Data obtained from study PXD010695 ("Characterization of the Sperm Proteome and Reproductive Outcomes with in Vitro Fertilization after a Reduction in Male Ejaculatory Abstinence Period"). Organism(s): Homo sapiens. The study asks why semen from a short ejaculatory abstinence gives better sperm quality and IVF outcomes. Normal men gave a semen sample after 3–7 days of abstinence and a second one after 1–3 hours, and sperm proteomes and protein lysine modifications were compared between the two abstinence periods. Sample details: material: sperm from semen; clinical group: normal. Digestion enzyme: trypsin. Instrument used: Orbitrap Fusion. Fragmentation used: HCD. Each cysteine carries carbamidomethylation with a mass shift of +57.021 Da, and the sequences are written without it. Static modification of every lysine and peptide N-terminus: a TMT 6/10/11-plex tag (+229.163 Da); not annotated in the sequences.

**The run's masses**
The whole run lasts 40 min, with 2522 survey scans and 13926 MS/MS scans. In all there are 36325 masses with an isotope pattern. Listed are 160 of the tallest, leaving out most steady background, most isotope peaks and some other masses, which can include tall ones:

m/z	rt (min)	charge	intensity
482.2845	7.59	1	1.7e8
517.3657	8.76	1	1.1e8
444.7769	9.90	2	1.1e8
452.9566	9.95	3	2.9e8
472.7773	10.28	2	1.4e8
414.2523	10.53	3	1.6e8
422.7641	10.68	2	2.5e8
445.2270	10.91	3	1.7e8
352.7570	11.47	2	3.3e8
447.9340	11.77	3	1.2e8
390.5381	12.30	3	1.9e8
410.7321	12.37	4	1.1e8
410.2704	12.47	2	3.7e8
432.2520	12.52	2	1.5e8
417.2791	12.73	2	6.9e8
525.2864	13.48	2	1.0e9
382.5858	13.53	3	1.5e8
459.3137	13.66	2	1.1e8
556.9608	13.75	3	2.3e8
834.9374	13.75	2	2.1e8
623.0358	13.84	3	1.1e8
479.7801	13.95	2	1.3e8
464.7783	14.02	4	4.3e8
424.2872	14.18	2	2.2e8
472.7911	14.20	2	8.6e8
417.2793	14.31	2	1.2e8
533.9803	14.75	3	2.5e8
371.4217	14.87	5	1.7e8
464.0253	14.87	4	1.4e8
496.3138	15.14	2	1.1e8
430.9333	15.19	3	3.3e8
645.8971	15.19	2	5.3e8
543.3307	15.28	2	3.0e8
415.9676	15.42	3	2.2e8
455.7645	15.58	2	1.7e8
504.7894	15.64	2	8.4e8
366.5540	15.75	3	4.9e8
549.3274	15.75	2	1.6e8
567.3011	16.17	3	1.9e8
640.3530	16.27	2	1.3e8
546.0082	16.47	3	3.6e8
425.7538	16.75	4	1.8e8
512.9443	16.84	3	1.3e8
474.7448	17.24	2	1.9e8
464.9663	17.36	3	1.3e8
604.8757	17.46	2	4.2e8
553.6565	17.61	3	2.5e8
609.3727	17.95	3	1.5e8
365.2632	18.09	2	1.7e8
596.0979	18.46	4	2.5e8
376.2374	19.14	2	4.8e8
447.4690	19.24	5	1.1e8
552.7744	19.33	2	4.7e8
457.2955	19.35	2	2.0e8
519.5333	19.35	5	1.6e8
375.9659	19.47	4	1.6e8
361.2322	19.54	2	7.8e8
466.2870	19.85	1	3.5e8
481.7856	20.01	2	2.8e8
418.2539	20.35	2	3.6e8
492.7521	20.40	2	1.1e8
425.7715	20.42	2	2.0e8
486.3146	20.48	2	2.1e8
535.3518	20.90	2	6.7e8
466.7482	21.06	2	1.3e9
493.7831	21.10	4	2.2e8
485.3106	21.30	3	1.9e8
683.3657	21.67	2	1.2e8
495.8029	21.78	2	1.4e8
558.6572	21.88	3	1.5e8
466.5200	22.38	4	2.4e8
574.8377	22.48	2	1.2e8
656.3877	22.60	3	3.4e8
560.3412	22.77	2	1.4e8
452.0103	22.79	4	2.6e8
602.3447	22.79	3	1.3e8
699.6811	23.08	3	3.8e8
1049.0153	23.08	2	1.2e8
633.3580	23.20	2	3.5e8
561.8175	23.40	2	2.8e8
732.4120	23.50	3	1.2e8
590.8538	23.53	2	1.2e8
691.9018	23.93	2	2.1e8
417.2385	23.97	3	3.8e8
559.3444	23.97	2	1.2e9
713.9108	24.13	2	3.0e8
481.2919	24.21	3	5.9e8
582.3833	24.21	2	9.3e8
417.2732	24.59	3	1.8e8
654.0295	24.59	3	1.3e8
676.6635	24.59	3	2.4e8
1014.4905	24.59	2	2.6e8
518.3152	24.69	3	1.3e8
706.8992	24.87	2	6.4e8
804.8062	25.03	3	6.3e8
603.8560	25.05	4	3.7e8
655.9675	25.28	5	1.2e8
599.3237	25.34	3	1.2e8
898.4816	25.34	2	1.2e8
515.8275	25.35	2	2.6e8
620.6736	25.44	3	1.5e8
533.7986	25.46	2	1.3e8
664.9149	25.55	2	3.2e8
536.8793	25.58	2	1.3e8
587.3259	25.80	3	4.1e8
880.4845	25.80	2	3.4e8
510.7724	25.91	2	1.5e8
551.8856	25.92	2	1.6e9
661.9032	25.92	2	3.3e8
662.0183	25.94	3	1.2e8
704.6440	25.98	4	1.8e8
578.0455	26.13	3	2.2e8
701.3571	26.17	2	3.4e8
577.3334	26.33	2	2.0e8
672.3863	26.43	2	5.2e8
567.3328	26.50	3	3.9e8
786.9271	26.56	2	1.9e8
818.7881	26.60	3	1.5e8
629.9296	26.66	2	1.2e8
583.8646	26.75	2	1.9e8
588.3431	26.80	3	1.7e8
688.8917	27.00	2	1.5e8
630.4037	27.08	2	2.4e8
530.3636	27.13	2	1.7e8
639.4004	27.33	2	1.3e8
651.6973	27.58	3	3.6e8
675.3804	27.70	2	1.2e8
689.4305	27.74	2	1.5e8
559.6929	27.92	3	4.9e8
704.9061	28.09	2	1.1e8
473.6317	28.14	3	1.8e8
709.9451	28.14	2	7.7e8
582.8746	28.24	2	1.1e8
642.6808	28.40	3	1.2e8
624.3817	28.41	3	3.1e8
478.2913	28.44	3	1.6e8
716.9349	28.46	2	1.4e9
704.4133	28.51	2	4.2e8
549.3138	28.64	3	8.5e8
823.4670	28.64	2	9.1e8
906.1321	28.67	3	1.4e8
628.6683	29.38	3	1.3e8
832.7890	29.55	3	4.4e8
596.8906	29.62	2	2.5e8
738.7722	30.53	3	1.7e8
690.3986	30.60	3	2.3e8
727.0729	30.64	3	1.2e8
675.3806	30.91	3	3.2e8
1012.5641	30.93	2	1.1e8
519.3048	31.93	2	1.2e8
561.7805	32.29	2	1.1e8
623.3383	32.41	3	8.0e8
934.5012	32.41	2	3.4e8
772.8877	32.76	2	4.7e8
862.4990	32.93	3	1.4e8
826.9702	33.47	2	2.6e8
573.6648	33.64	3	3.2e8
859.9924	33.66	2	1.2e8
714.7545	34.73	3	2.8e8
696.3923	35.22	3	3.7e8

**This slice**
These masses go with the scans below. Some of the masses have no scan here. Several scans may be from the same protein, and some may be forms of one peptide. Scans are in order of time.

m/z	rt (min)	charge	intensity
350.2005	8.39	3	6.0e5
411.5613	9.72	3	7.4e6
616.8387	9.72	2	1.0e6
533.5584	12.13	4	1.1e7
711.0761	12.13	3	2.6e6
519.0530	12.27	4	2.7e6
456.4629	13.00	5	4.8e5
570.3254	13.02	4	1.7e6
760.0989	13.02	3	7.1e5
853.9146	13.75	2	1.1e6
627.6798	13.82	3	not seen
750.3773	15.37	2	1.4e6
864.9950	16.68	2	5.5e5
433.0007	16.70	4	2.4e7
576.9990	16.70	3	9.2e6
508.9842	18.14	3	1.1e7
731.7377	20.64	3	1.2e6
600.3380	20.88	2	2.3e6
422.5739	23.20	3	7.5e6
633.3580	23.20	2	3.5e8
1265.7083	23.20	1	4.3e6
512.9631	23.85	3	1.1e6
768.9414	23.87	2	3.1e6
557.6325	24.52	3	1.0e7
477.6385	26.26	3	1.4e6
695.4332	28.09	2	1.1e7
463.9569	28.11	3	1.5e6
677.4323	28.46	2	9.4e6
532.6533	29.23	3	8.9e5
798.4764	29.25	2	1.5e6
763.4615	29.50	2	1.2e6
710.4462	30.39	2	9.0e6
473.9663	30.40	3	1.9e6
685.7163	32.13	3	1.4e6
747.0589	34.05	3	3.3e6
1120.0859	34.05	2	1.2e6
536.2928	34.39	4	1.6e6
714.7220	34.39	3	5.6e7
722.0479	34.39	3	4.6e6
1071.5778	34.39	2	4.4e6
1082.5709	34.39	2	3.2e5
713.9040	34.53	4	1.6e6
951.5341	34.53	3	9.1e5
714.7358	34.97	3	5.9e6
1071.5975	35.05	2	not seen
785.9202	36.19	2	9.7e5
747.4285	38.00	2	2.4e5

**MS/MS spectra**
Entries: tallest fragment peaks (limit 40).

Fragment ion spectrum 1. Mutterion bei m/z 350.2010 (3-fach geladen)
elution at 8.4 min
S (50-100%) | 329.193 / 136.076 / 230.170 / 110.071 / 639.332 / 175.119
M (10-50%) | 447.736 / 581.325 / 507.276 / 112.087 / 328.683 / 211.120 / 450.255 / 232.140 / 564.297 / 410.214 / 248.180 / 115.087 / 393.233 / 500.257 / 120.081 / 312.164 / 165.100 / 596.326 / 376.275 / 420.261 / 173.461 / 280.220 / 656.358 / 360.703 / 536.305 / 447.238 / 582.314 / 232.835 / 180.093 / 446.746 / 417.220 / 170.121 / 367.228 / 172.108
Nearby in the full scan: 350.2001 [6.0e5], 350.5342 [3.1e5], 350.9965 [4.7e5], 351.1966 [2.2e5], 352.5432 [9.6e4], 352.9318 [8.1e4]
What each peak is:
175.119  y1
232.140  y2
329.193  y3
165.100  y3^2
656.358  y7
328.683  y7^2
393.233  b1
450.255  b2
507.276  b3
564.297  b4
360.703  b5^2
312.164  y3-NH3
582.314  y6-NH3
639.332  y7-NH3
536.305  a4
112.087  immonium R-NH3
136.076  immonium Y
230.170  whole tag
Plausible peptides: {"YGGGRPGR": 0.99}
Source protein: Small ribosomal subunit protein uS4 (RPS9, P46781)

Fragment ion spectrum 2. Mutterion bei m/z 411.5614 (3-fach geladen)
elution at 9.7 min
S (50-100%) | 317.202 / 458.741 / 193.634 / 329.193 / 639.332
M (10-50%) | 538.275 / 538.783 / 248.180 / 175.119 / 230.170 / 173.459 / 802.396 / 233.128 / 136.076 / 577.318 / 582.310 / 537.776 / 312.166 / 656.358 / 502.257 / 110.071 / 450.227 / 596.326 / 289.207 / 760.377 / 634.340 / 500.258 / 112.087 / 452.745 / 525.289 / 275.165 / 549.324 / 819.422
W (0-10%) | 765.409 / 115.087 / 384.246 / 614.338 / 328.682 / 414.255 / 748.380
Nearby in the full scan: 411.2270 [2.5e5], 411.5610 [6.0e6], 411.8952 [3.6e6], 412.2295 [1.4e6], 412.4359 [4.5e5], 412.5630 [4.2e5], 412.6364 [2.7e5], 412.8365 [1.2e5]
Relative to scan 1, the neutral mass is about 184.08 Da heavier. Shared peaks include that scan's y1, y3, y7 and y7^2. Moved by the same mass, divided by the ion's charge: that scan's b1 to 577.318 (b3 here), b2 to 634.340 (b4 here), b4 to 748.380 (b6 here), b5^2 to 452.745 (b7^2 here).
What each peak is:
175.119  y1
329.193  y3
656.358  y7
328.682  y7^2
819.422  y8
458.741  y9^2
317.202  b1
414.255  b2
577.318  b3
634.340  b4
748.380  b6
452.745  b7^2
312.166  y3-NH3
525.289  y5-NH3
582.310  y6-NH3
639.332  y7-NH3
802.396  y8-NH3
450.227  y9-NH3^2
289.207  a1
549.324  a3
112.087  immonium R-NH3
136.076  immonium Y
230.170  whole tag
Plausible peptides: {"SPYGGGRPGR": 0.99}
Source protein: Small ribosomal subunit protein uS4 (RPS9, P46781)

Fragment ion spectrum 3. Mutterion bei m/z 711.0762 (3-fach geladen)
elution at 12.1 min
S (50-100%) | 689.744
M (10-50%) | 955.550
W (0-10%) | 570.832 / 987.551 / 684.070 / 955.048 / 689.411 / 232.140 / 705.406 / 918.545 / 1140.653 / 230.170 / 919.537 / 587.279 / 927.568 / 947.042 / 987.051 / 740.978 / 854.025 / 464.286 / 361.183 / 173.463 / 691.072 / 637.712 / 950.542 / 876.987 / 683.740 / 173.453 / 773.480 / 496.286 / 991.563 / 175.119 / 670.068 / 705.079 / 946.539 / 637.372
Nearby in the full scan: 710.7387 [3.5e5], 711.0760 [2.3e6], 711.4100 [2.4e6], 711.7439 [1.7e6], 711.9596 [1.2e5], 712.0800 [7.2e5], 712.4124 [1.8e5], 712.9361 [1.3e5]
What each peak is:
175.119  y1
232.140  y2
361.183  y3
587.279  y5
1140.653  y8
570.832  y8^2
991.563  b4
496.286  b4^2
950.542  b10^2
927.568  b4-CH4SO
689.744  prec-CH4SO^3
705.079  prec-H2O^3
705.406  prec-NH3^3
230.170  whole tag
Plausible peptides: {"M[Oxidation]KQEPVKPEEGR": 0.90}
Source protein: Transforming protein RhoA (RHOA, P61586)

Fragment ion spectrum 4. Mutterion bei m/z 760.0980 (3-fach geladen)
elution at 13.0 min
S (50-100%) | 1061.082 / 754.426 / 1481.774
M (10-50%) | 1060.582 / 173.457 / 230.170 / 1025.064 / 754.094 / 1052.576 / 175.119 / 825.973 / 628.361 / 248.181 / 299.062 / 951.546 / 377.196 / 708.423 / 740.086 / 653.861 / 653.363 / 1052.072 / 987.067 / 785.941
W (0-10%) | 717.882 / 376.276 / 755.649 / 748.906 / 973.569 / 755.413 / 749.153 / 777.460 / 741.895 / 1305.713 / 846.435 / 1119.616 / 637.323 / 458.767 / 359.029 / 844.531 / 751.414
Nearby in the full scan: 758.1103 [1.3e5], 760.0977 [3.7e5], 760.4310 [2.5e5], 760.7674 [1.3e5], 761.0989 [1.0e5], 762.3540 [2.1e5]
What each peak is:
175.119  y1
377.196  y3
1119.616  y7
1305.713  y9
653.363  y9^2
717.882  y10^2
846.435  y12^2
844.531  b3
973.569  b4
951.546  b10^2
987.067  b11^2
1052.576  b12^2
754.094  prec-H2O^3
754.426  prec-NH3^3
230.170  whole tag
653.861  y9^2 iso1
Plausible peptides: {"KQEESVQKQEAMR": 0.99}
Source protein: ATPase family AAA domain-containing protein 3A (ATAD3A, Q9NVI7) (or a close relative)

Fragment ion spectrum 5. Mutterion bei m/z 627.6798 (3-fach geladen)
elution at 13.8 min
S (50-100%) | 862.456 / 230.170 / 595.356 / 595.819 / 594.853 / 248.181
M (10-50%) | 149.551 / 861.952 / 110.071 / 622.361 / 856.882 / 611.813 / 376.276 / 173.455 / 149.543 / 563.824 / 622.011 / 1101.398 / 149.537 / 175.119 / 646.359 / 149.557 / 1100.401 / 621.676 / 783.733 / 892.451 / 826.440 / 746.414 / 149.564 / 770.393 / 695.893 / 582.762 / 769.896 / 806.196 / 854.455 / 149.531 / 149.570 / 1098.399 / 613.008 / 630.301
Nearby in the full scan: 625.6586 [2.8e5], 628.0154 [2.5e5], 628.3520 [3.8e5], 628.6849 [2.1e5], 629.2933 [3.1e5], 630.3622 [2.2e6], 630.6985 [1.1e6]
What each peak is:
175.119  y1
892.451  y8
769.896  y11^2
646.359  b7^2
695.893  b8^2
746.414  b9^2
621.676  prec-H2O^3
622.011  prec-NH3^3
230.170  whole tag
770.393  y11^2 iso1
Plausible peptides: {"IKCESNTVTQSR": 0.90}
Source protein: Protein furry homolog-like (FRYL, O94915)

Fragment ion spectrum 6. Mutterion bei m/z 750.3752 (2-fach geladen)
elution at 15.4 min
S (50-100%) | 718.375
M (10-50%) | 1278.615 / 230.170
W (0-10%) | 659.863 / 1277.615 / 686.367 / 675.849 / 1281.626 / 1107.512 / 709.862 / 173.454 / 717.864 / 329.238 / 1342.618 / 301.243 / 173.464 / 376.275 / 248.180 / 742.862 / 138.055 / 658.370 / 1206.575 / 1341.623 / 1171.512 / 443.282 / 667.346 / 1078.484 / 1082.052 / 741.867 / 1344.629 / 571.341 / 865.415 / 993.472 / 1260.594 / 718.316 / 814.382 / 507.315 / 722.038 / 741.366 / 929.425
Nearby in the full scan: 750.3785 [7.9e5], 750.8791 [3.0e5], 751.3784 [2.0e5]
What each peak is:
376.275  y1
507.315  y2
667.346  y3
814.382  y4
1171.512  y7
329.238  b1
443.282  b2
571.341  b3
686.367  b4
865.415  y5-CH4SO
993.472  y6-CH4SO
1107.512  y7-CH4SO
301.243  a1
658.370  a4
718.375  prec-CH4SO^2
741.366  prec-H2O^2
741.867  prec-NH3^2
230.170  whole tag
Plausible peptides: {"VNQDM[Oxidation]CMK": 0.90}
Source protein: Lambda-crystallin homolog (CRYL1, Q9Y2S2)

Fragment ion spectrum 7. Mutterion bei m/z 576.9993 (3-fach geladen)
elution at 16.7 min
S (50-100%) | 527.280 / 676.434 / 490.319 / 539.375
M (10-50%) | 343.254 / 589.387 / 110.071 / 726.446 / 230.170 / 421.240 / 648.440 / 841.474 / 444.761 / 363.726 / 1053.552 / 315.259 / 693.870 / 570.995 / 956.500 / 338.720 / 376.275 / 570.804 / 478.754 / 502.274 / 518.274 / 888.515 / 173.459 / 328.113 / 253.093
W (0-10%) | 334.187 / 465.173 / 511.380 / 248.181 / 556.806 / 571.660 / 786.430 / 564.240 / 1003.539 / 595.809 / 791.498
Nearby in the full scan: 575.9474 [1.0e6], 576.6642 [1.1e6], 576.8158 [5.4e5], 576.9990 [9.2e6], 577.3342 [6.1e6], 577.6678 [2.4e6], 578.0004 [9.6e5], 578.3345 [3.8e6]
What each peak is:
376.275  y1
490.319  y2
589.387  y3
726.446  y4
363.726  y4^2
841.474  y5
421.240  y5^2
956.500  y6
478.754  y6^2
1053.552  y7
527.280  y7^2
595.809  y8^2
693.870  y10^2
343.254  b1
539.375  b3
676.434  b4
338.720  b4^2
888.515  b6
444.761  b6^2
1003.539  b7
502.274  b7^2
570.804  b8^2
518.274  y7-H2O^2
315.259  a1
511.380  a3
648.440  a4
570.995  prec-H2O^3
253.093  int(DH)
328.113  int(PN[Deamidated]D)
334.187  int(PVH)
465.173  int(HPN[Deamidated]D)
564.240  int(PN[Deamidated]DHV)
110.071  immonium H
230.170  whole tag
Plausible peptides: {"IPVHPN[Deamidated]DHVNK": 0.99}
Source protein: Fumarate hydratase, mitochondrial (FH, P07954)

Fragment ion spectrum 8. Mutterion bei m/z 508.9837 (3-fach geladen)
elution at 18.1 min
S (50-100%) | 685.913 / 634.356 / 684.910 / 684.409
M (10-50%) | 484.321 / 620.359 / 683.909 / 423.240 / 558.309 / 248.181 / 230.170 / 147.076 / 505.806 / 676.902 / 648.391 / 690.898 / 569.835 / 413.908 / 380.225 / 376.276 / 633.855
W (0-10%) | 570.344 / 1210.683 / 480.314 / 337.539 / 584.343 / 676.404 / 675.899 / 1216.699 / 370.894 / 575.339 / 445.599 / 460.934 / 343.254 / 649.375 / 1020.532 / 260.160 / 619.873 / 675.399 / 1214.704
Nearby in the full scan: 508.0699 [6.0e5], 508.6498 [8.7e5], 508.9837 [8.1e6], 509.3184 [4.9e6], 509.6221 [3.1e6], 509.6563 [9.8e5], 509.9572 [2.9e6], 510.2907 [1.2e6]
What each peak is:
376.276  y1
484.321  y4^2
570.344  y6^2
619.873  y7^2
558.309  b4
575.339  b7^2
230.170  whole tag
Plausible peptides: {"GVGDSFKK": 0.90}
Source protein: Hypoxia up-regulated protein 1 (HYOU1, Q9Y4L1)

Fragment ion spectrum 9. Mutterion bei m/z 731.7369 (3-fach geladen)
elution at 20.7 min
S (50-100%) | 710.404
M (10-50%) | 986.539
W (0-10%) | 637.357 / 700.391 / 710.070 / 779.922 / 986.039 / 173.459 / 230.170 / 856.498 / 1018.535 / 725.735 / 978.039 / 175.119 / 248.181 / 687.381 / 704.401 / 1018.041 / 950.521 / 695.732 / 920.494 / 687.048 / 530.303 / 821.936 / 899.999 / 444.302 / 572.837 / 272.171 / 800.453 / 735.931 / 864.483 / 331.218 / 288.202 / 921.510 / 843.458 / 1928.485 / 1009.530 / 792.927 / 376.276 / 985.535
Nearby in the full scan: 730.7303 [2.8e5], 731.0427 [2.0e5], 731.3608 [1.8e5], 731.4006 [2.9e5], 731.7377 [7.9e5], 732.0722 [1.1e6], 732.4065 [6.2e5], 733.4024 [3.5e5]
What each peak is:
175.119  y1
530.303  y4
572.837  y7^2
637.357  y8^2
331.218  b1
444.302  b2
920.494  b6
856.498  b6-CH4SO
985.535  b7-CH4SO
710.404  prec-CH4SO^3
725.735  prec-H2O^3
230.170  whole tag
Plausible peptides: {"TITM[Oxidation]LDEQKEQLNR": 0.90}
Source protein: Synaptosomal-associated protein 23 (SNAP23, O00161)

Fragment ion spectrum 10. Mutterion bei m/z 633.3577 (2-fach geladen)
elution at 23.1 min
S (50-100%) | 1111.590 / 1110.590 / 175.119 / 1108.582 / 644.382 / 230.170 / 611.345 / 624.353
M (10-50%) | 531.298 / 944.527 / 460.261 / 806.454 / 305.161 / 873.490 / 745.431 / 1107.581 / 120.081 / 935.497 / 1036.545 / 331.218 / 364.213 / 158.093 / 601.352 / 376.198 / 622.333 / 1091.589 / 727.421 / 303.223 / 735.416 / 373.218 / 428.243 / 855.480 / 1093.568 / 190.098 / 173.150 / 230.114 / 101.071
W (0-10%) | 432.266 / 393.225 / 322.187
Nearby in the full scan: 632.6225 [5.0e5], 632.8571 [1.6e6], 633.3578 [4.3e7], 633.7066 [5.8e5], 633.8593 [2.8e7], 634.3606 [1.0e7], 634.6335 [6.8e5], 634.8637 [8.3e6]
What each peak is:
175.119  y1
322.187  y2
393.225  y3
622.333  y5
735.416  y6
806.454  y7
935.497  y8
331.218  b1
460.261  b2
531.298  b3
644.382  b4
745.431  b5
873.490  b6
944.527  b7
1091.589  b8
158.093  y1-NH3
305.161  y2-NH3
376.198  y3-NH3
727.421  b5-H2O
855.480  b6-H2O
303.223  a1
432.266  a2
624.353  prec-H2O^2
230.114  int(TQ)
101.071  immonium Q
120.081  immonium F
230.170  whole tag
Plausible peptides: {"TEALTQAFR": 0.99}
Source protein: RuvB-like 2 (RUVBL2, Q9Y230)

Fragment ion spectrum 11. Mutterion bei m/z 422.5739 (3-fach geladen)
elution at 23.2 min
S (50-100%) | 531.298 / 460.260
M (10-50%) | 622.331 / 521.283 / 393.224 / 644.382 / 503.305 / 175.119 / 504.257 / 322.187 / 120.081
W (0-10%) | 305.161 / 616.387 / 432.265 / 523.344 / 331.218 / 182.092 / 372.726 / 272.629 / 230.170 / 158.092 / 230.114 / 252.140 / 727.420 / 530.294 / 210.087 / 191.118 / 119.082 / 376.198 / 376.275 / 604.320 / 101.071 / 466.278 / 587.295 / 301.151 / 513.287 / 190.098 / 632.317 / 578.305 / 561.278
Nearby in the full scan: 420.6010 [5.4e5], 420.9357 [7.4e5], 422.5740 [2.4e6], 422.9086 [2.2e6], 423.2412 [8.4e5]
The same neutral mass as scan 10, at another charge and at about the same time. Shared peaks include scan 10's b1, b2, b3, b4, y1, y2, y3 and y5.
What each peak is:
175.119  y1
322.187  y2
393.224  y3
521.283  y4
622.331  y5
331.218  b1
460.260  b2
531.298  b3
644.382  b4
158.092  y1-NH3
305.161  y2-NH3
376.198  y3-NH3
504.257  y4-NH3
604.320  y5-H2O
513.287  b3-H2O
727.420  b5-H2O
432.265  a2
503.305  a3
616.387  a4
230.114  int(TQ)
301.151  int(TQA)
101.071  immonium Q
120.081  immonium F
230.170  whole tag
Plausible peptides: {"TEALTQAFR": 0.99}
Source protein: RuvB-like 2 (RUVBL2, Q9Y230)

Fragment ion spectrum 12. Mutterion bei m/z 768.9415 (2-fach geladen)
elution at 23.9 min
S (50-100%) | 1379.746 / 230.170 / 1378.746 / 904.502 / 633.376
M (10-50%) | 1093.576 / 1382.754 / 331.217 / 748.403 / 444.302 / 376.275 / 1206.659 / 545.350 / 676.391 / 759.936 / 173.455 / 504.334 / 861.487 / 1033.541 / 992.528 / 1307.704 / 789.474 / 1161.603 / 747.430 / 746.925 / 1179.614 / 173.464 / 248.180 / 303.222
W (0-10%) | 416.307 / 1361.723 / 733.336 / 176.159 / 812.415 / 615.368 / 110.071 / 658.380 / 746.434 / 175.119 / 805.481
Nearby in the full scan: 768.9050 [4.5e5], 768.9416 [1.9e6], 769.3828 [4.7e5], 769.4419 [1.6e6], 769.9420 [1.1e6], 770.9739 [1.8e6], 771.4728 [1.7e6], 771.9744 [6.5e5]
What each peak is:
376.275  y1
504.334  y2
633.376  y3
748.403  y4
861.487  y5
992.528  y6
1093.576  y7
1206.659  y8
331.217  b1
444.302  b2
545.350  b3
676.391  b4
789.474  b5
904.502  b6
1033.541  b7
1161.603  b8
615.368  y3-H2O
658.380  b4-H2O
303.222  a1
416.307  a2
759.936  prec-H2O^2
230.170  whole tag
Plausible peptides: {"TITMLDEQK": 0.99}
Source protein: Synaptosomal-associated protein 23 (SNAP23, O00161)

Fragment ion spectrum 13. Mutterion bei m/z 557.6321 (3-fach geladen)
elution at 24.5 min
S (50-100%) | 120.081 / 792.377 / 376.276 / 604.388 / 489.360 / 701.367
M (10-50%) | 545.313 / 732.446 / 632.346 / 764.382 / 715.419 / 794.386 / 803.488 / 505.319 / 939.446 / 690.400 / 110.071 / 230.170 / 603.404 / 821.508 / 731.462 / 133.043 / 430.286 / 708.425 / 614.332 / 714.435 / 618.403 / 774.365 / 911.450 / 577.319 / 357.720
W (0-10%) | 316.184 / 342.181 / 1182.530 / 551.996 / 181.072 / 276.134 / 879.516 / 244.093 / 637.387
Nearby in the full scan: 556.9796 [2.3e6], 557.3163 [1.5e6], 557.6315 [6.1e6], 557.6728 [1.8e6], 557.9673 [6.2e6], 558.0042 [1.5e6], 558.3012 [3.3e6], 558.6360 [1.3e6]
What each peak is:
376.276  y1
489.360  y2
604.388  y3
732.446  y4
879.516  y5
430.286  b2
545.313  b3
632.346  b4
792.377  b5
939.446  b6
1182.530  b8
714.435  y4-H2O
715.419  y4-NH3
357.720  y4-H2O^2
614.332  b4-H2O
774.365  b5-H2O
764.382  a5
911.450  a6
244.093  int(QD)
276.134  int(FQ)
120.081  immonium F
133.043  immonium C(cam)
230.170  whole tag
Plausible peptides: {"TVDSCFQDLK": 0.99}
Source protein: Leucine zipper transcription factor-like protein 1 (LZTFL1, Q9NQ48)

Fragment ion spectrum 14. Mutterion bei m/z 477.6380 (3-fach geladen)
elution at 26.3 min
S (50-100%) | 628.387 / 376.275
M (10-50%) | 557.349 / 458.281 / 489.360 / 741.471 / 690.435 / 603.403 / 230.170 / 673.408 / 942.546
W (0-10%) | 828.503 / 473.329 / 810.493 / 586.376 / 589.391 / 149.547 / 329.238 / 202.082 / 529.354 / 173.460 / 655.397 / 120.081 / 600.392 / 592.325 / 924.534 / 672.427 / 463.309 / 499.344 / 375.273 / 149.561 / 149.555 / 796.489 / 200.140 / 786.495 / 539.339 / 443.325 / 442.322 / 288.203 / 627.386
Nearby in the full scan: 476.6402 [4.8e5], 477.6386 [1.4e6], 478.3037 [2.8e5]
What each peak is:
376.275  y1
489.360  y2
603.403  y3
690.435  y4
329.238  b1
458.281  b2
557.349  b3
628.387  b4
741.471  b5
828.503  b6
942.546  b7
586.376  y3-NH3
672.427  y4-H2O
673.408  y4-NH3
786.495  y5-NH3
539.339  b3-H2O
810.493  b6-H2O
924.534  b7-H2O
529.354  a3
600.392  a4
202.082  int(SN)
230.170  whole tag
Plausible peptides: {"VEVALSNIK": 0.99}
Source protein: Inhibitor of nuclear factor kappa-B kinase subunit alpha (CHUK, O15111)

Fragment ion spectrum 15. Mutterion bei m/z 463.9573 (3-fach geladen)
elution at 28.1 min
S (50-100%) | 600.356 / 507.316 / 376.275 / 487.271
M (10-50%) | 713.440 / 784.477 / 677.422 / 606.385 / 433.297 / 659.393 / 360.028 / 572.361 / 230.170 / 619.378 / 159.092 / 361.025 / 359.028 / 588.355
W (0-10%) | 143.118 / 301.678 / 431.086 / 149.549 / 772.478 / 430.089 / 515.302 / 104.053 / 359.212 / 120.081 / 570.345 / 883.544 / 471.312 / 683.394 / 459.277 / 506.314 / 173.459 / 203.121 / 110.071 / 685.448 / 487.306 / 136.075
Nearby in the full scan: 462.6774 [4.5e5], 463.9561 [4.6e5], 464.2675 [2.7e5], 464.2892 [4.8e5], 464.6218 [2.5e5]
What each peak is:
376.275  y1
507.316  y2
606.385  y3
677.422  y4
359.212  b1
487.271  b2
600.356  b3
713.440  b4
784.477  b5
883.544  b6
459.277  a2
572.361  a3
685.448  a4
104.053  immonium M
230.170  whole tag
Plausible peptides: {"EQLLAVMK": 0.99}
Source protein: Cilia- and flagella- associated protein 210 (CFAP210, Q0VFZ6)

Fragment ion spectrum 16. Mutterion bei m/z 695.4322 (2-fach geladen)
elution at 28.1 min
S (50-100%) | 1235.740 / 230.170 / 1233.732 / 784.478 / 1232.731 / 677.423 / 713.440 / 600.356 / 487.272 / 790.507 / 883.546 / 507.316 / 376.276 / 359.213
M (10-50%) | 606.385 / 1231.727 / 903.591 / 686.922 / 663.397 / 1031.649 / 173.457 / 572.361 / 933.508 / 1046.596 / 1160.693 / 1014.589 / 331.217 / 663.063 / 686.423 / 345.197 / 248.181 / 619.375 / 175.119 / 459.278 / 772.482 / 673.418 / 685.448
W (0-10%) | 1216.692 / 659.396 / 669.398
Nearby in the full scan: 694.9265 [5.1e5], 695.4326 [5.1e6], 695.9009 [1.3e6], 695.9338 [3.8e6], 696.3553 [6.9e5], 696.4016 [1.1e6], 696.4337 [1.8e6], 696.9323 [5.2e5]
The same neutral mass as scan 15, in a different charge state and at about the same time. Recurring here: scan 15's b3, b4, b5, b6, y1, y2, y3 and y4.
What each peak is:
376.276  y1
507.316  y2
606.385  y3
677.423  y4
790.507  y5
903.591  y6
1031.649  y7
359.213  b1
487.272  b2
600.356  b3
713.440  b4
784.478  b5
883.546  b6
1014.589  b7
331.217  a1
459.278  a2
572.361  a3
685.448  a4
686.423  prec-H2O^2
686.922  prec-NH3^2
230.170  whole tag
Plausible peptides: {"EQLLAVMK": 0.99}
Source protein: Cilia- and flagella- associated protein 210 (CFAP210, Q0VFZ6)

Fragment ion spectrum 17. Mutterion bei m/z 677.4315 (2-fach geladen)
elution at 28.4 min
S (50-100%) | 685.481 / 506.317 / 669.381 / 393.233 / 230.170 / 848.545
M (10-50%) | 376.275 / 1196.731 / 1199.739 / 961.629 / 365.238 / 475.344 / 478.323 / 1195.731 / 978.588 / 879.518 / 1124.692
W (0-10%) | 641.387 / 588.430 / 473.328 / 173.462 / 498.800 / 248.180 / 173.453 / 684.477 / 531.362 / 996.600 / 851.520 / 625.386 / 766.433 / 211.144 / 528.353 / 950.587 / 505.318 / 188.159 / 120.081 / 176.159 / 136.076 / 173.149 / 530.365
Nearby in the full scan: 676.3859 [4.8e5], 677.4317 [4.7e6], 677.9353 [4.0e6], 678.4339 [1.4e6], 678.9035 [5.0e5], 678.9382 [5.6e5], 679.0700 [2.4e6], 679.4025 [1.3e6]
What each peak is:
376.275  y1
475.344  y2
588.430  y3
685.481  y4
848.545  y5
961.629  y6
393.233  b1
506.317  b2
669.381  b3
766.433  b4
879.518  b5
978.588  b6
365.238  a1
478.323  a2
641.387  a3
851.520  a5
950.587  a6
211.144  int(PL)
136.076  immonium Y
230.170  whole tag
Plausible peptides: {"YIYPLVK": 0.99}
Source protein: Cilia- and flagella- associated protein 210 (CFAP210, Q0VFZ6)

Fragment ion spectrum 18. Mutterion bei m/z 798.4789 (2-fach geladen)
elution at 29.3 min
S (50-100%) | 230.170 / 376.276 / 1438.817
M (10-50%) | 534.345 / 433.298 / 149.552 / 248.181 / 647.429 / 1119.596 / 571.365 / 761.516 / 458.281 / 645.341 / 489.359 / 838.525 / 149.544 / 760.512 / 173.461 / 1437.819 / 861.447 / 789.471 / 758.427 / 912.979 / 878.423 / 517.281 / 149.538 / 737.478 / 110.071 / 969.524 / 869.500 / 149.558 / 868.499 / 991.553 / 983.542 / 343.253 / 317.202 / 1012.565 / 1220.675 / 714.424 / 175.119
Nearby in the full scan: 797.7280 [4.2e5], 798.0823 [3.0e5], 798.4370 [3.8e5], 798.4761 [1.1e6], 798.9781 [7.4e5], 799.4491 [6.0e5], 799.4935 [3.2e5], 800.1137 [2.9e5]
What each peak is:
376.276  y1
489.359  y2
737.478  y4
838.525  y5
317.202  b1
517.281  b3
645.341  b4
758.427  b5
1220.675  b9
789.471  prec-H2O^2
230.170  whole tag
Plausible peptides: {"SAEQLTTFLK": 0.99}
Source protein: Protein furry homolog-like (FRYL, O94915)

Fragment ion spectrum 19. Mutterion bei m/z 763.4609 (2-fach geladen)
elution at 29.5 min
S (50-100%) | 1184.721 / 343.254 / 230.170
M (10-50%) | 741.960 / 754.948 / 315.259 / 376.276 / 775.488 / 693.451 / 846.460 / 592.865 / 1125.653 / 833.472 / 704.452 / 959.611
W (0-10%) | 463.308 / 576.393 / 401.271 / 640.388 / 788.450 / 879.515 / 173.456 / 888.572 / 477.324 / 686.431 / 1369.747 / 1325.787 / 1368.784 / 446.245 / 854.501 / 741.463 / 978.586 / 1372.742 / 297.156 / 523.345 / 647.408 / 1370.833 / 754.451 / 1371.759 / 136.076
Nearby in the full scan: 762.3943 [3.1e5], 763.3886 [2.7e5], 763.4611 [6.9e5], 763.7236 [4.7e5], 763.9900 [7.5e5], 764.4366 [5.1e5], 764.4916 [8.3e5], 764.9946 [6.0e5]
What each peak is: none
Plausible peptides: no peptide assigned

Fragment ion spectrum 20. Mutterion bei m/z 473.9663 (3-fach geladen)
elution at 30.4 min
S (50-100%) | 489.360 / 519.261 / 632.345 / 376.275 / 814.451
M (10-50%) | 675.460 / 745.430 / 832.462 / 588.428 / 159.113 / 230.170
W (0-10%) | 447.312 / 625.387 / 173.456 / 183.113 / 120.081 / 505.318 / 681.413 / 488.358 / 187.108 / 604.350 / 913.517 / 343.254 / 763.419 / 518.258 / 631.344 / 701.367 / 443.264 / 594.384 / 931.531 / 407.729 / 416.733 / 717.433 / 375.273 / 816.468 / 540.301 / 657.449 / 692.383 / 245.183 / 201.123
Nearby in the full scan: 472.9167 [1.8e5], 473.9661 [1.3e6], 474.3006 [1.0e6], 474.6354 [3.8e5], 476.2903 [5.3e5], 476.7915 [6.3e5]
What each peak is:
376.275  y1
489.360  y2
245.183  y2^2
588.428  y3
675.460  y4
519.261  b3
632.345  b4
745.430  b5
832.462  b6
931.531  b7
657.449  y4-H2O
814.451  b6-H2O
913.517  b7-H2O
604.350  a4
717.433  a5
159.113  int(SV-CO)
183.113  int(LS-H2O)
187.108  int(SV)
201.123  int(LS)
230.170  whole tag
Plausible peptides: {"SSDILSVLK": 0.99}
Source protein: Ras GTPase-activating-like protein IQGAP2 (IQGAP2, Q13576)

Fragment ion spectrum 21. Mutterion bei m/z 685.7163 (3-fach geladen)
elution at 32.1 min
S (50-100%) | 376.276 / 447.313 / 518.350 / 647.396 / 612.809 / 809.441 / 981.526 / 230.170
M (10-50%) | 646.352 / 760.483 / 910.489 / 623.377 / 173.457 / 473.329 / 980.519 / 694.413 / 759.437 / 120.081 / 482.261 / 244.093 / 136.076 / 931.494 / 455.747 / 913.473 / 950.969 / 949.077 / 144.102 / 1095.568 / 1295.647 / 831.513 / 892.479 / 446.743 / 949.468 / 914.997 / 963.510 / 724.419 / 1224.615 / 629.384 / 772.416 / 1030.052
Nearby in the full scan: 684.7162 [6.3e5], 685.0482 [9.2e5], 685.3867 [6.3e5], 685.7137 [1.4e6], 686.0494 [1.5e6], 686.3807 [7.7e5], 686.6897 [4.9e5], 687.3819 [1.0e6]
What each peak is:
376.276  y1
447.313  y2
518.350  y3
647.396  y4
760.483  y5
831.513  y6
623.377  b3
694.413  b4
809.441  b5
910.489  b6
981.526  b7
1095.568  b8
1224.615  b9
1295.647  b10
629.384  y4-H2O
892.479  b6-H2O
963.510  b7-H2O
244.093  int(NE)
120.081  immonium F
230.170  whole tag
Plausible peptides: {"FFVADTANEALEAAK": 0.90}
Source protein: Succinate--CoA ligase [GDP-forming] subunit beta, mitochondrial (SUCLG2, Q96I99)

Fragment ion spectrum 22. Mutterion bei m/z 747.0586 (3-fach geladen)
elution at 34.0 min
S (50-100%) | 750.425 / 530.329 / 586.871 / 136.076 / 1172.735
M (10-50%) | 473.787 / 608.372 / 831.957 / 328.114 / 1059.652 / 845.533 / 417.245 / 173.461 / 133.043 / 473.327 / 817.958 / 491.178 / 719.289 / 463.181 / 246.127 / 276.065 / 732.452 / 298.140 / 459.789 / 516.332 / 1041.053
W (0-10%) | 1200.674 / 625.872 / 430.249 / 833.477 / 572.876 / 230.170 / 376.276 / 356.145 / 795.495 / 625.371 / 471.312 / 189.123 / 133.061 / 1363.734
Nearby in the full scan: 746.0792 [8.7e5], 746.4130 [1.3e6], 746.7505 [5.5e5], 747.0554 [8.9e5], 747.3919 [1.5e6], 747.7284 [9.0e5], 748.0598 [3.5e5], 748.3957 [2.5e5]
What each peak is:
189.123  y2
471.312  b2
608.372  b3
833.477  b5
417.245  b5^2
473.787  b6^2
1059.652  b7
530.329  b7^2
1172.735  b8
586.871  b8^2
750.425  b11^2
831.957  b12^2
276.065  int(DC)
328.114  int(PDD)
491.178  int(PDDY)
719.289  int(PDDYLD)
133.043  immonium C(cam)
136.076  immonium Y
230.170  whole tag
Plausible peptides: {"QLHPQLLLPDDYLDCLG": 0.99}
Source protein: Glypican-1 (GPC1, P35052)

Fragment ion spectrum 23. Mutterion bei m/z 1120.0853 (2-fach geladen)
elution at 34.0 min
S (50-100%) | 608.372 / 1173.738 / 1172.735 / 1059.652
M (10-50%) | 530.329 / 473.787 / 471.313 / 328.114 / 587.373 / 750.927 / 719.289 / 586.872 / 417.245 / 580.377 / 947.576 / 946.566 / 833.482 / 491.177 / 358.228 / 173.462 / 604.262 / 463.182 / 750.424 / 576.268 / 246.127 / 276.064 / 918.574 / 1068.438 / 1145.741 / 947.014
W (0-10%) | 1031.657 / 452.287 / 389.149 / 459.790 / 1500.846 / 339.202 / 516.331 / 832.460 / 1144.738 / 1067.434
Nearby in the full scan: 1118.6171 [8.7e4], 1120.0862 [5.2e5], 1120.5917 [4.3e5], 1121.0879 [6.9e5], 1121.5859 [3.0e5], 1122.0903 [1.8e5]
Same neutral mass as scan 22, at another charge and at about the same time. Recurring here: scan 22's b2, b3, b5, b7, b8, b8^2 and b11^2.
What each peak is:
1067.434  y9
358.228  b1
471.313  b2
608.372  b3
833.482  b5
946.566  b6
1059.652  b7
1172.735  b8
586.872  b8^2
750.424  b11^2
580.377  a3
918.574  a6
1031.657  a7
1144.738  a8
276.064  int(DC)
328.114  int(PDD)
339.202  int(PQL)
389.149  int(LDC)
452.287  int(PQLL)
491.177  int(PDDY)
604.262  int(PDDYL)
719.289  int(PDDYLD)
587.373  b8^2 iso1
947.576  b6 iso1
1068.438  y9 iso1
1145.741  a8 iso1
1173.738  b8 iso1
Plausible peptides: {"QLHPQLLLPDDYLDCLG": 0.99}
Source protein: Glypican-1 (GPC1, P35052)

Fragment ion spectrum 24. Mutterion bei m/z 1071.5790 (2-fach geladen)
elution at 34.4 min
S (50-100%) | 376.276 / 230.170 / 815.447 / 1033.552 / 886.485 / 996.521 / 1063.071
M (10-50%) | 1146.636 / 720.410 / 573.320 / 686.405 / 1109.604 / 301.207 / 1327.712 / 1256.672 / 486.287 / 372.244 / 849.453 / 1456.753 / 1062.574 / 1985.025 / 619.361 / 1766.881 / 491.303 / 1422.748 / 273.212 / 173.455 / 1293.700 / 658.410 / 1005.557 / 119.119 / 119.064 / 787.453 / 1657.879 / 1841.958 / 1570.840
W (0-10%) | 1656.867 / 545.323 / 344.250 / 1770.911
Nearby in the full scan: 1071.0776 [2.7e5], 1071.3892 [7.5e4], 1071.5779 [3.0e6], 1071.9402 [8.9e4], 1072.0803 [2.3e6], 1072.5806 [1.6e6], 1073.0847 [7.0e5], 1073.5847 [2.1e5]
What each peak is:
376.276  y1
491.303  y2
619.361  y3
720.410  y4
849.453  y5
996.521  y6
1109.604  y7
1256.672  y8
1327.712  y9
1456.753  y10
1656.867  y12
1770.911  y13
1841.958  y14
301.207  b1
372.244  b2
486.287  b3
573.320  b4
686.405  b5
815.447  b6
886.485  b7
1033.552  b8
1146.636  b9
1293.700  b10
1422.748  b11
1766.881  b14
273.212  a1
344.250  a2
545.323  a4
658.410  a5
787.453  a6
1005.557  a8
1062.574  prec-H2O^2
1063.071  prec-NH3^2
230.170  whole tag
1657.879  y12 iso1
Plausible peptides: {"AANSLEAFIFETQDK": 0.99}
Source protein: Hypoxia up-regulated protein 1 (HYOU1, Q9Y4L1)

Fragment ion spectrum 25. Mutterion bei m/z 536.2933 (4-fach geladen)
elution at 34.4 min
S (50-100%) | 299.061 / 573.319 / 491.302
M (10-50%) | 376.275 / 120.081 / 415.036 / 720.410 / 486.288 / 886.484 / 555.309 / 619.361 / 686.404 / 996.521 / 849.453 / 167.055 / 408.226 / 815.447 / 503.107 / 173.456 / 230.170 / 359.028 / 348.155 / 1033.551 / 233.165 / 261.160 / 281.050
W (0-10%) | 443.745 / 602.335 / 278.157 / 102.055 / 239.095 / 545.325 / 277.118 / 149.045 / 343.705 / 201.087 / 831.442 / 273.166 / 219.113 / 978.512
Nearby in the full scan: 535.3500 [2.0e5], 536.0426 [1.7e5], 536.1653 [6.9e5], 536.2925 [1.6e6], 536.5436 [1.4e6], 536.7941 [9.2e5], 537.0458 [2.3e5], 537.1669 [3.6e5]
Same neutral mass as scan 24, at another charge and at about the same time. The peaks in common include that scan's b7, b8, y1, y2, y3, y4, y5 and y6.
What each peak is:
376.275  y1
491.302  y2
619.361  y3
720.410  y4
849.453  y5
996.521  y6
555.309  y7^2
486.288  b3
573.319  b4
686.404  b5
815.447  b6
886.484  b7
1033.551  b8
602.335  y3-NH3
831.442  y5-H2O
978.512  y6-H2O
545.325  a4
201.087  int(EA)
219.113  int(AF)
233.165  int(FI-CO)
261.160  int(FI)
277.118  int(FE)
348.155  int(EAF)
408.226  int(FIF)
102.055  immonium E
120.081  immonium F
230.170  whole tag
Plausible peptides: {"AANSLEAFIFETQDK": 0.99}
Source protein: Hypoxia up-regulated protein 1 (HYOU1, Q9Y4L1)

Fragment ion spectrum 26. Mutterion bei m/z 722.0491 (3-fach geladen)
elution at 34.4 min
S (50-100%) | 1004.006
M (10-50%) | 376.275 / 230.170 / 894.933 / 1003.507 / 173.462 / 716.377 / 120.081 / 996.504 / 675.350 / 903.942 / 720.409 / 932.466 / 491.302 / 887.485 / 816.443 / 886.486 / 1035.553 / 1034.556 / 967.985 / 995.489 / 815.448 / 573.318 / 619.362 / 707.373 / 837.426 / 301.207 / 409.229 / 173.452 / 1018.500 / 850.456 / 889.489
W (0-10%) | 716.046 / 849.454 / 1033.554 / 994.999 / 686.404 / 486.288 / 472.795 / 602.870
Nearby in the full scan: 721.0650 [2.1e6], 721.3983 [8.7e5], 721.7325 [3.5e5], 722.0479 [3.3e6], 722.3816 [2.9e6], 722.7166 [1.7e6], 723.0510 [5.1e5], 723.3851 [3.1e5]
Relative to scan 25, this peptide measures about 21.98 Da heavier. Recurring here: scan 25's b5, b6, b7, b8, y1, y2, y3 and y4. Shifted by that mass: that scan's y6 to 1018.500.
What each peak is:
376.275  y1
491.302  y2
619.362  y3
720.409  y4
1018.500  y6
675.350  y9^2
932.466  y14^2
301.207  b1
486.288  b3
573.318  b4
686.404  b5
815.448  b6
886.486  b7
1033.554  b8
716.046  prec-H2O^3
716.377  prec-NH3^3
120.081  immonium F
230.170  whole tag
887.485  b7 iso1
Plausible peptides: {"AANSLEAFIFETQDK plus a sodium ion in place of a proton (+21.982 Da), site not determined": 0.90}
Source protein: Hypoxia up-regulated protein 1 (HYOU1, Q9Y4L1)

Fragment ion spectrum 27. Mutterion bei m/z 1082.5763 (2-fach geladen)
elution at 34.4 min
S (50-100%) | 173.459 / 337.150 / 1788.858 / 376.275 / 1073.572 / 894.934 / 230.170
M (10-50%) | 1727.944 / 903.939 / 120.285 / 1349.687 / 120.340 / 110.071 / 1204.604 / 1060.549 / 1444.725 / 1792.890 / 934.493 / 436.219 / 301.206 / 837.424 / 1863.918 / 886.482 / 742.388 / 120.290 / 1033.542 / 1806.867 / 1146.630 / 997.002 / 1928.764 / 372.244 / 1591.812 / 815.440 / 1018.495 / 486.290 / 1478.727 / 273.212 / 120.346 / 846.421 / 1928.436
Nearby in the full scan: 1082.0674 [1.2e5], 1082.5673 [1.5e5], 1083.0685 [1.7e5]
The same neutral mass as scan 26, in a different charge state and at about the same time. The peaks in common include scan 26's b1, b3, b6, b7, b8, y1 and y6.
What each peak is:
376.275  y1
1018.495  y6
1349.687  y9
1478.727  y10
1591.812  y11
1792.890  y13
1863.918  y14
301.206  b1
372.244  b2
486.290  b3
815.440  b6
886.482  b7
1033.542  b8
1146.630  b9
1444.725  b11
1788.858  b14
273.212  a1
1073.572  prec-H2O^2
230.170  whole tag
Plausible peptides: {"AANSLEAFIFETQDK with a sodium ion in place of a proton (+21.982 Da) (unlocalised)": 0.90}
Source protein: Hypoxia up-regulated protein 1 (HYOU1, Q9Y4L1)

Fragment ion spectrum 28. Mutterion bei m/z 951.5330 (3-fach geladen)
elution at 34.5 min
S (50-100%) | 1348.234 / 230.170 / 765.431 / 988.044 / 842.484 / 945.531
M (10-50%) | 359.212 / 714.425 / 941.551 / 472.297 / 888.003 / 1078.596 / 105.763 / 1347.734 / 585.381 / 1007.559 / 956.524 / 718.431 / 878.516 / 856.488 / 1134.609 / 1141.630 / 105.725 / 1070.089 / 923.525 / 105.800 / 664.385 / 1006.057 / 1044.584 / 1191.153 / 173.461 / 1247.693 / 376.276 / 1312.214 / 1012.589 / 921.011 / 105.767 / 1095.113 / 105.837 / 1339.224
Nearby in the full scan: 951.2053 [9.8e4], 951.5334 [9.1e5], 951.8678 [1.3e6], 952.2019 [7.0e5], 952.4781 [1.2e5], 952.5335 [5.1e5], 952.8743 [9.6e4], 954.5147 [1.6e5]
What each peak is:
376.276  y1
664.385  y4
765.431  y5
878.516  y6
1007.559  y7
1078.596  y8
718.431  y9^2
856.488  y11^2
921.011  y12^2
956.524  y13^2
1006.057  y14^2
1070.089  y15^2
1134.609  y16^2
1191.153  y17^2
1247.693  y18^2
359.212  b1
472.297  b2
585.381  b3
714.425  b4
842.484  b5
941.551  b6
1012.589  b7
1141.630  b8
888.003  b11^2
923.525  b12^2
988.044  b13^2
1044.584  b14^2
1095.113  b15^2
945.531  prec-H2O^3
230.170  whole tag
Plausible peptides: {"ELLEQVAEFEKAEITSSNK": 0.99}
Source protein: Leucine zipper transcription factor-like protein 1 (LZTFL1, Q9NQ48)

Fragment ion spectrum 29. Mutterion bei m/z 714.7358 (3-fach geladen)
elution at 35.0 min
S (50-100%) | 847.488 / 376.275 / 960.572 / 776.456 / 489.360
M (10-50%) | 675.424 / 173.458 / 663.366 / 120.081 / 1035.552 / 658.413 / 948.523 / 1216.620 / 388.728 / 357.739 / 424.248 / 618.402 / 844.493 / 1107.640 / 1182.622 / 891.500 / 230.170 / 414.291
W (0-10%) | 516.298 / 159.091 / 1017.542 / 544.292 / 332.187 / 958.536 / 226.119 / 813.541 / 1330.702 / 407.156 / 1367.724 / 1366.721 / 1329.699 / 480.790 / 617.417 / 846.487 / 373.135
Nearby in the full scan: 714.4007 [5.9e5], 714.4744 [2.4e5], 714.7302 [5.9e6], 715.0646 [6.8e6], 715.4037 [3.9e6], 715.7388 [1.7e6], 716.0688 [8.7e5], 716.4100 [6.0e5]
What each peak is:
376.275  y1
489.360  y2
618.402  y3
675.424  y4
891.500  y6
948.523  y7
1035.552  y8
1182.622  y9
516.298  b3
663.366  b4
776.456  b5
847.488  b6
960.572  b7
1107.640  b8
1366.721  b11
1017.542  y8-H2O
407.156  int(FSGD)
120.081  immonium F
230.170  whole tag
1367.724  b11 iso1
Plausible peptides: {"TQGFLALFSGDTGEIK": 0.99}
Source protein: RuvB-like 2 (RUVBL2, Q9Y230)
Another precursor seems to contribute: ALPFWNEEIVPQIK, 3+, precursor 714.75. Ions: b2 414.291, y3 617.417, b4 658.413, y5 813.541, b5 844.493, b6 958.536, b8 1216.620, b9 1329.699

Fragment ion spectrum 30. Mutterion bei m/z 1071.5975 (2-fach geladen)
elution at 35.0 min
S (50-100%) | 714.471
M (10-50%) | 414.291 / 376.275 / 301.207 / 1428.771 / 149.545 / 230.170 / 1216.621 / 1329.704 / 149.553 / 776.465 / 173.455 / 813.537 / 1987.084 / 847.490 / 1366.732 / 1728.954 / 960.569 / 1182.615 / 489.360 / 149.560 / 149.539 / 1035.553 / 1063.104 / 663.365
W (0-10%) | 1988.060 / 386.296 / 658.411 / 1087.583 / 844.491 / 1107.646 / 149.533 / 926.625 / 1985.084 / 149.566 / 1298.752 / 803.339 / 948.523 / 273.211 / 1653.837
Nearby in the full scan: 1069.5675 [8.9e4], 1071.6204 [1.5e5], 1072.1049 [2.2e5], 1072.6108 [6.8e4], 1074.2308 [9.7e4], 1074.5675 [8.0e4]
The same neutral mass as scan 29, at another charge and at about the same time. Recurring here: that scan's b7, b8, b11, y1, y2, y7, y8 and y9.
What each peak is:
376.275  y1
489.360  y2
948.523  y7
1035.553  y8
1182.615  y9
663.365  b4
776.465  b5
847.490  b6
960.569  b7
1107.646  b8
1366.732  b11
1653.837  b14
230.170  whole tag
Plausible peptides: {"TQGFLALFSGDTGEIK": 0.99}
Source protein: RuvB-like 2 (RUVBL2, Q9Y230)
Another precursor seems to contribute: ALPFWNEEIVPQIK, 2+, precursor 1071.62. Ions: b2 414.291, b4 658.411, y4 714.471, y5 813.537, b5 844.491, y6 926.625, b7 1087.583, b8 1216.621, y9 1298.752, b9 1329.704, b10 1428.771, y12 1728.954

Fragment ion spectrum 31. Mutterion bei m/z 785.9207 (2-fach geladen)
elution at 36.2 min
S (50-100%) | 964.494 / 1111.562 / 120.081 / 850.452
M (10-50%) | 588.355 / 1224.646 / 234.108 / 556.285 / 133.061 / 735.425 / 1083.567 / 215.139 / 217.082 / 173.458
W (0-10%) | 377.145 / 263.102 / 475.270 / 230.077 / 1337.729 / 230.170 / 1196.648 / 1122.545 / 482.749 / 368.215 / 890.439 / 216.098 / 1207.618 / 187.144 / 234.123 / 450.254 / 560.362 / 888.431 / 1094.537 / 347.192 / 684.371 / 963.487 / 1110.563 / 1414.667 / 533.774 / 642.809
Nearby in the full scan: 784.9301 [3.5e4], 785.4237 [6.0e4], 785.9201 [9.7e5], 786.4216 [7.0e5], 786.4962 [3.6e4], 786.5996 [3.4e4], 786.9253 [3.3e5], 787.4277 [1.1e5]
What each peak is:
133.061  y1
234.108  y2
347.192  y3
475.270  b3
588.355  b4
735.425  b5
850.452  b6
964.494  b7
1111.562  b8
1224.646  b9
1337.729  b10
216.098  y2-H2O
217.082  y2-NH3
1094.537  b8-NH3
1207.618  b9-NH3
560.362  a4
1083.567  a8
1196.648  a9
187.144  int(TI-CO)
215.139  int(TI)
230.077  int(DN)
263.102  int(FD)
377.145  int(FDN)
120.081  immonium F
230.170  whole tag
Plausible peptides: {"SGTIFDNFLITN": 0.99}
Source protein: Calreticulin (CALR, P27797)

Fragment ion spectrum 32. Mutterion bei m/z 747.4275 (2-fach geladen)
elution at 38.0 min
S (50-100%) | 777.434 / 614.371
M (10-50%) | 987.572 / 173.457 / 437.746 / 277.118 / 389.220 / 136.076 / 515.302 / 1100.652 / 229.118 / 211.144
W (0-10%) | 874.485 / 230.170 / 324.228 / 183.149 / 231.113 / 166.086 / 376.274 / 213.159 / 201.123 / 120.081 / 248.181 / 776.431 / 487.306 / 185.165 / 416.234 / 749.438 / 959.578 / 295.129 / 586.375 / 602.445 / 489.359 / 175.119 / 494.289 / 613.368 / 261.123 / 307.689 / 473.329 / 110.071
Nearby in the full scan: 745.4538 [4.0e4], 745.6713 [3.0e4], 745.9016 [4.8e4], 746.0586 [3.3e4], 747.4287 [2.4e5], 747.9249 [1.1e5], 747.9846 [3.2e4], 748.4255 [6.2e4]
What each peak is:
166.086  y1
295.129  y2
416.234  b2
515.302  b3
614.371  b4
777.434  b5
874.485  b6
987.572  b7
1100.652  b8
277.118  y2-H2O
487.306  a3
586.375  a4
749.438  a5
959.578  a7
183.149  int(PI-CO)
185.165  int(LV-CO)
201.123  int(VE-CO)
211.144  int(PI)
213.159  int(LV)
229.118  int(VE)
261.123  int(YP)
324.228  int(PIL)
120.081  immonium F
136.076  immonium Y
230.170  whole tag
Plausible peptides: {"DAVVYPILVEF": 0.99}
Source protein: Hypoxia up-regulated protein 1 (HYOU1, Q9Y4L1)

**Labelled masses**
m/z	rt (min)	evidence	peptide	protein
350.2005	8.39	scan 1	YGGGRPGR	RPS9
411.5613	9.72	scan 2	SPYGGGRPGR	RPS9
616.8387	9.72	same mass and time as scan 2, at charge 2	SPYGGGRPGR	RPS9
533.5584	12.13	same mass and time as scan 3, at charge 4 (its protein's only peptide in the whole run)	M[Oxidation]KQEPVKPEEGR	RHOA (rests on one peptide)
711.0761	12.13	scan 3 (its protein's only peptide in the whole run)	M[Oxidation]KQEPVKPEEGR	RHOA (rests on one peptide)
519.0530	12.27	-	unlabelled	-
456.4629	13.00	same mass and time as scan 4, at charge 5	KQEESVQKQEAMR	ATAD3A (or a close relative)
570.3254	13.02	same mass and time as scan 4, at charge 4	KQEESVQKQEAMR	ATAD3A (or a close relative)
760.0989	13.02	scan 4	KQEESVQKQEAMR	ATAD3A (or a close relative)
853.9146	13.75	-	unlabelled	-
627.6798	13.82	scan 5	IKCESNTVTQSR	FRYL
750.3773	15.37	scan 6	VNQDM[Oxidation]CMK	CRYL1
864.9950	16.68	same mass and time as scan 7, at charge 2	IPVHPN[Deamidated]DHVNK	FH
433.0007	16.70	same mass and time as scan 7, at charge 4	IPVHPN[Deamidated]DHVNK	FH
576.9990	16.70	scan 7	IPVHPN[Deamidated]DHVNK	FH
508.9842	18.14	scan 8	GVGDSFKK	HYOU1
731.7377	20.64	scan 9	TITM[Oxidation]LDEQKEQLNR	SNAP23
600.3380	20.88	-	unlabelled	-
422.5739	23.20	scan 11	TEALTQAFR	RUVBL2
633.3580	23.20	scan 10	TEALTQAFR	RUVBL2
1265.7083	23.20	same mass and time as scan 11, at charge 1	TEALTQAFR	RUVBL2
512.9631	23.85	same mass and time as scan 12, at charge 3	TITMLDEQK	SNAP23
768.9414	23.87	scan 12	TITMLDEQK	SNAP23
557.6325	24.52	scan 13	TVDSCFQDLK	LZTFL1
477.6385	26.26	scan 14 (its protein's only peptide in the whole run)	VEVALSNIK	CHUK (rests on one peptide)
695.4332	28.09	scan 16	EQLLAVMK	CFAP210
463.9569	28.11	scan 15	EQLLAVMK	CFAP210
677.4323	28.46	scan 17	YIYPLVK	CFAP210
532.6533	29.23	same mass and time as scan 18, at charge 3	SAEQLTTFLK	FRYL
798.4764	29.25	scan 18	SAEQLTTFLK	FRYL
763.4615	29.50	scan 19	unlabelled	-
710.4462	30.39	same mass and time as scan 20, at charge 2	SSDILSVLK	IQGAP2
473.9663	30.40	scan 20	SSDILSVLK	IQGAP2
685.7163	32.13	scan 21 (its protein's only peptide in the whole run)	FFVADTANEALEAAK	SUCLG2 (rests on one peptide)
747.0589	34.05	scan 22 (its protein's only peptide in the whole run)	QLHPQLLLPDDYLDCLG	GPC1 (rests on one peptide)
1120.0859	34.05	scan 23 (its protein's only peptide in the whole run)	QLHPQLLLPDDYLDCLG	GPC1 (rests on one peptide)
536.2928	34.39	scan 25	AANSLEAFIFETQDK	HYOU1
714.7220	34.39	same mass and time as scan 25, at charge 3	AANSLEAFIFETQDK	HYOU1
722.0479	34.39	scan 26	AANSLEAFIFETQDK and a sodium ion in place of a proton (+21.982 Da), position not fixed by the fragments	HYOU1
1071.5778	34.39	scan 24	AANSLEAFIFETQDK	HYOU1
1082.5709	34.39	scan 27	AANSLEAFIFETQDK plus a sodium ion in place of a proton (+21.982 Da), site not determined	HYOU1
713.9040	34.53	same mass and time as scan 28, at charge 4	ELLEQVAEFEKAEITSSNK	LZTFL1
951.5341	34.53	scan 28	ELLEQVAEFEKAEITSSNK	LZTFL1
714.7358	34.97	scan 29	TQGFLALFSGDTGEIK	RUVBL2
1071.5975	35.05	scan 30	TQGFLALFSGDTGEIK	RUVBL2
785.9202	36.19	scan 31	SGTIFDNFLITN	CALR
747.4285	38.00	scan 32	DAVVYPILVEF	HYOU1

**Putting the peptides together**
- Scans 1 and 2: 2 peptides of Small ribosomal subunit protein uS4 (RPS9, P46781). These scans cover residues 163-172 of its 194 residues.
- Scans 5 and 18: 2 peptides of Protein furry homolog-like (FRYL, O94915). These scans cover residues 370-381 and 1780-1789 of its 3013 residues.
- Scans 8, 24, 25, 26, 27 and 32: 3 peptides of Hypoxia up-regulated protein 1 (HYOU1, Q9Y4L1). These scans cover residues 439-449, 523-530 and 739-753 of its 999 residues.
- Scans 9 and 12: 2 peptides of Synaptosomal-associated protein 23 (SNAP23, O00161). These scans cover residues 41-54 of its 211 residues.
- Scans 10, 11, 29 and 30: 2 peptides of RuvB-like 2 (RUVBL2, Q9Y230). These scans cover residues 116-124 and 254-269 of its 463 residues.
- Scans 13 and 28: 2 peptides of Leucine zipper transcription factor-like protein 1 (LZTFL1, Q9NQ48). These scans cover residues 31-40 and 109-127 of its 299 residues.
- Scans 15, 16 and 17: 2 peptides of Cilia- and flagella- associated protein 210 (CFAP210, Q0VFZ6). These scans cover residues 401-408 and 489-495 of its 552 residues.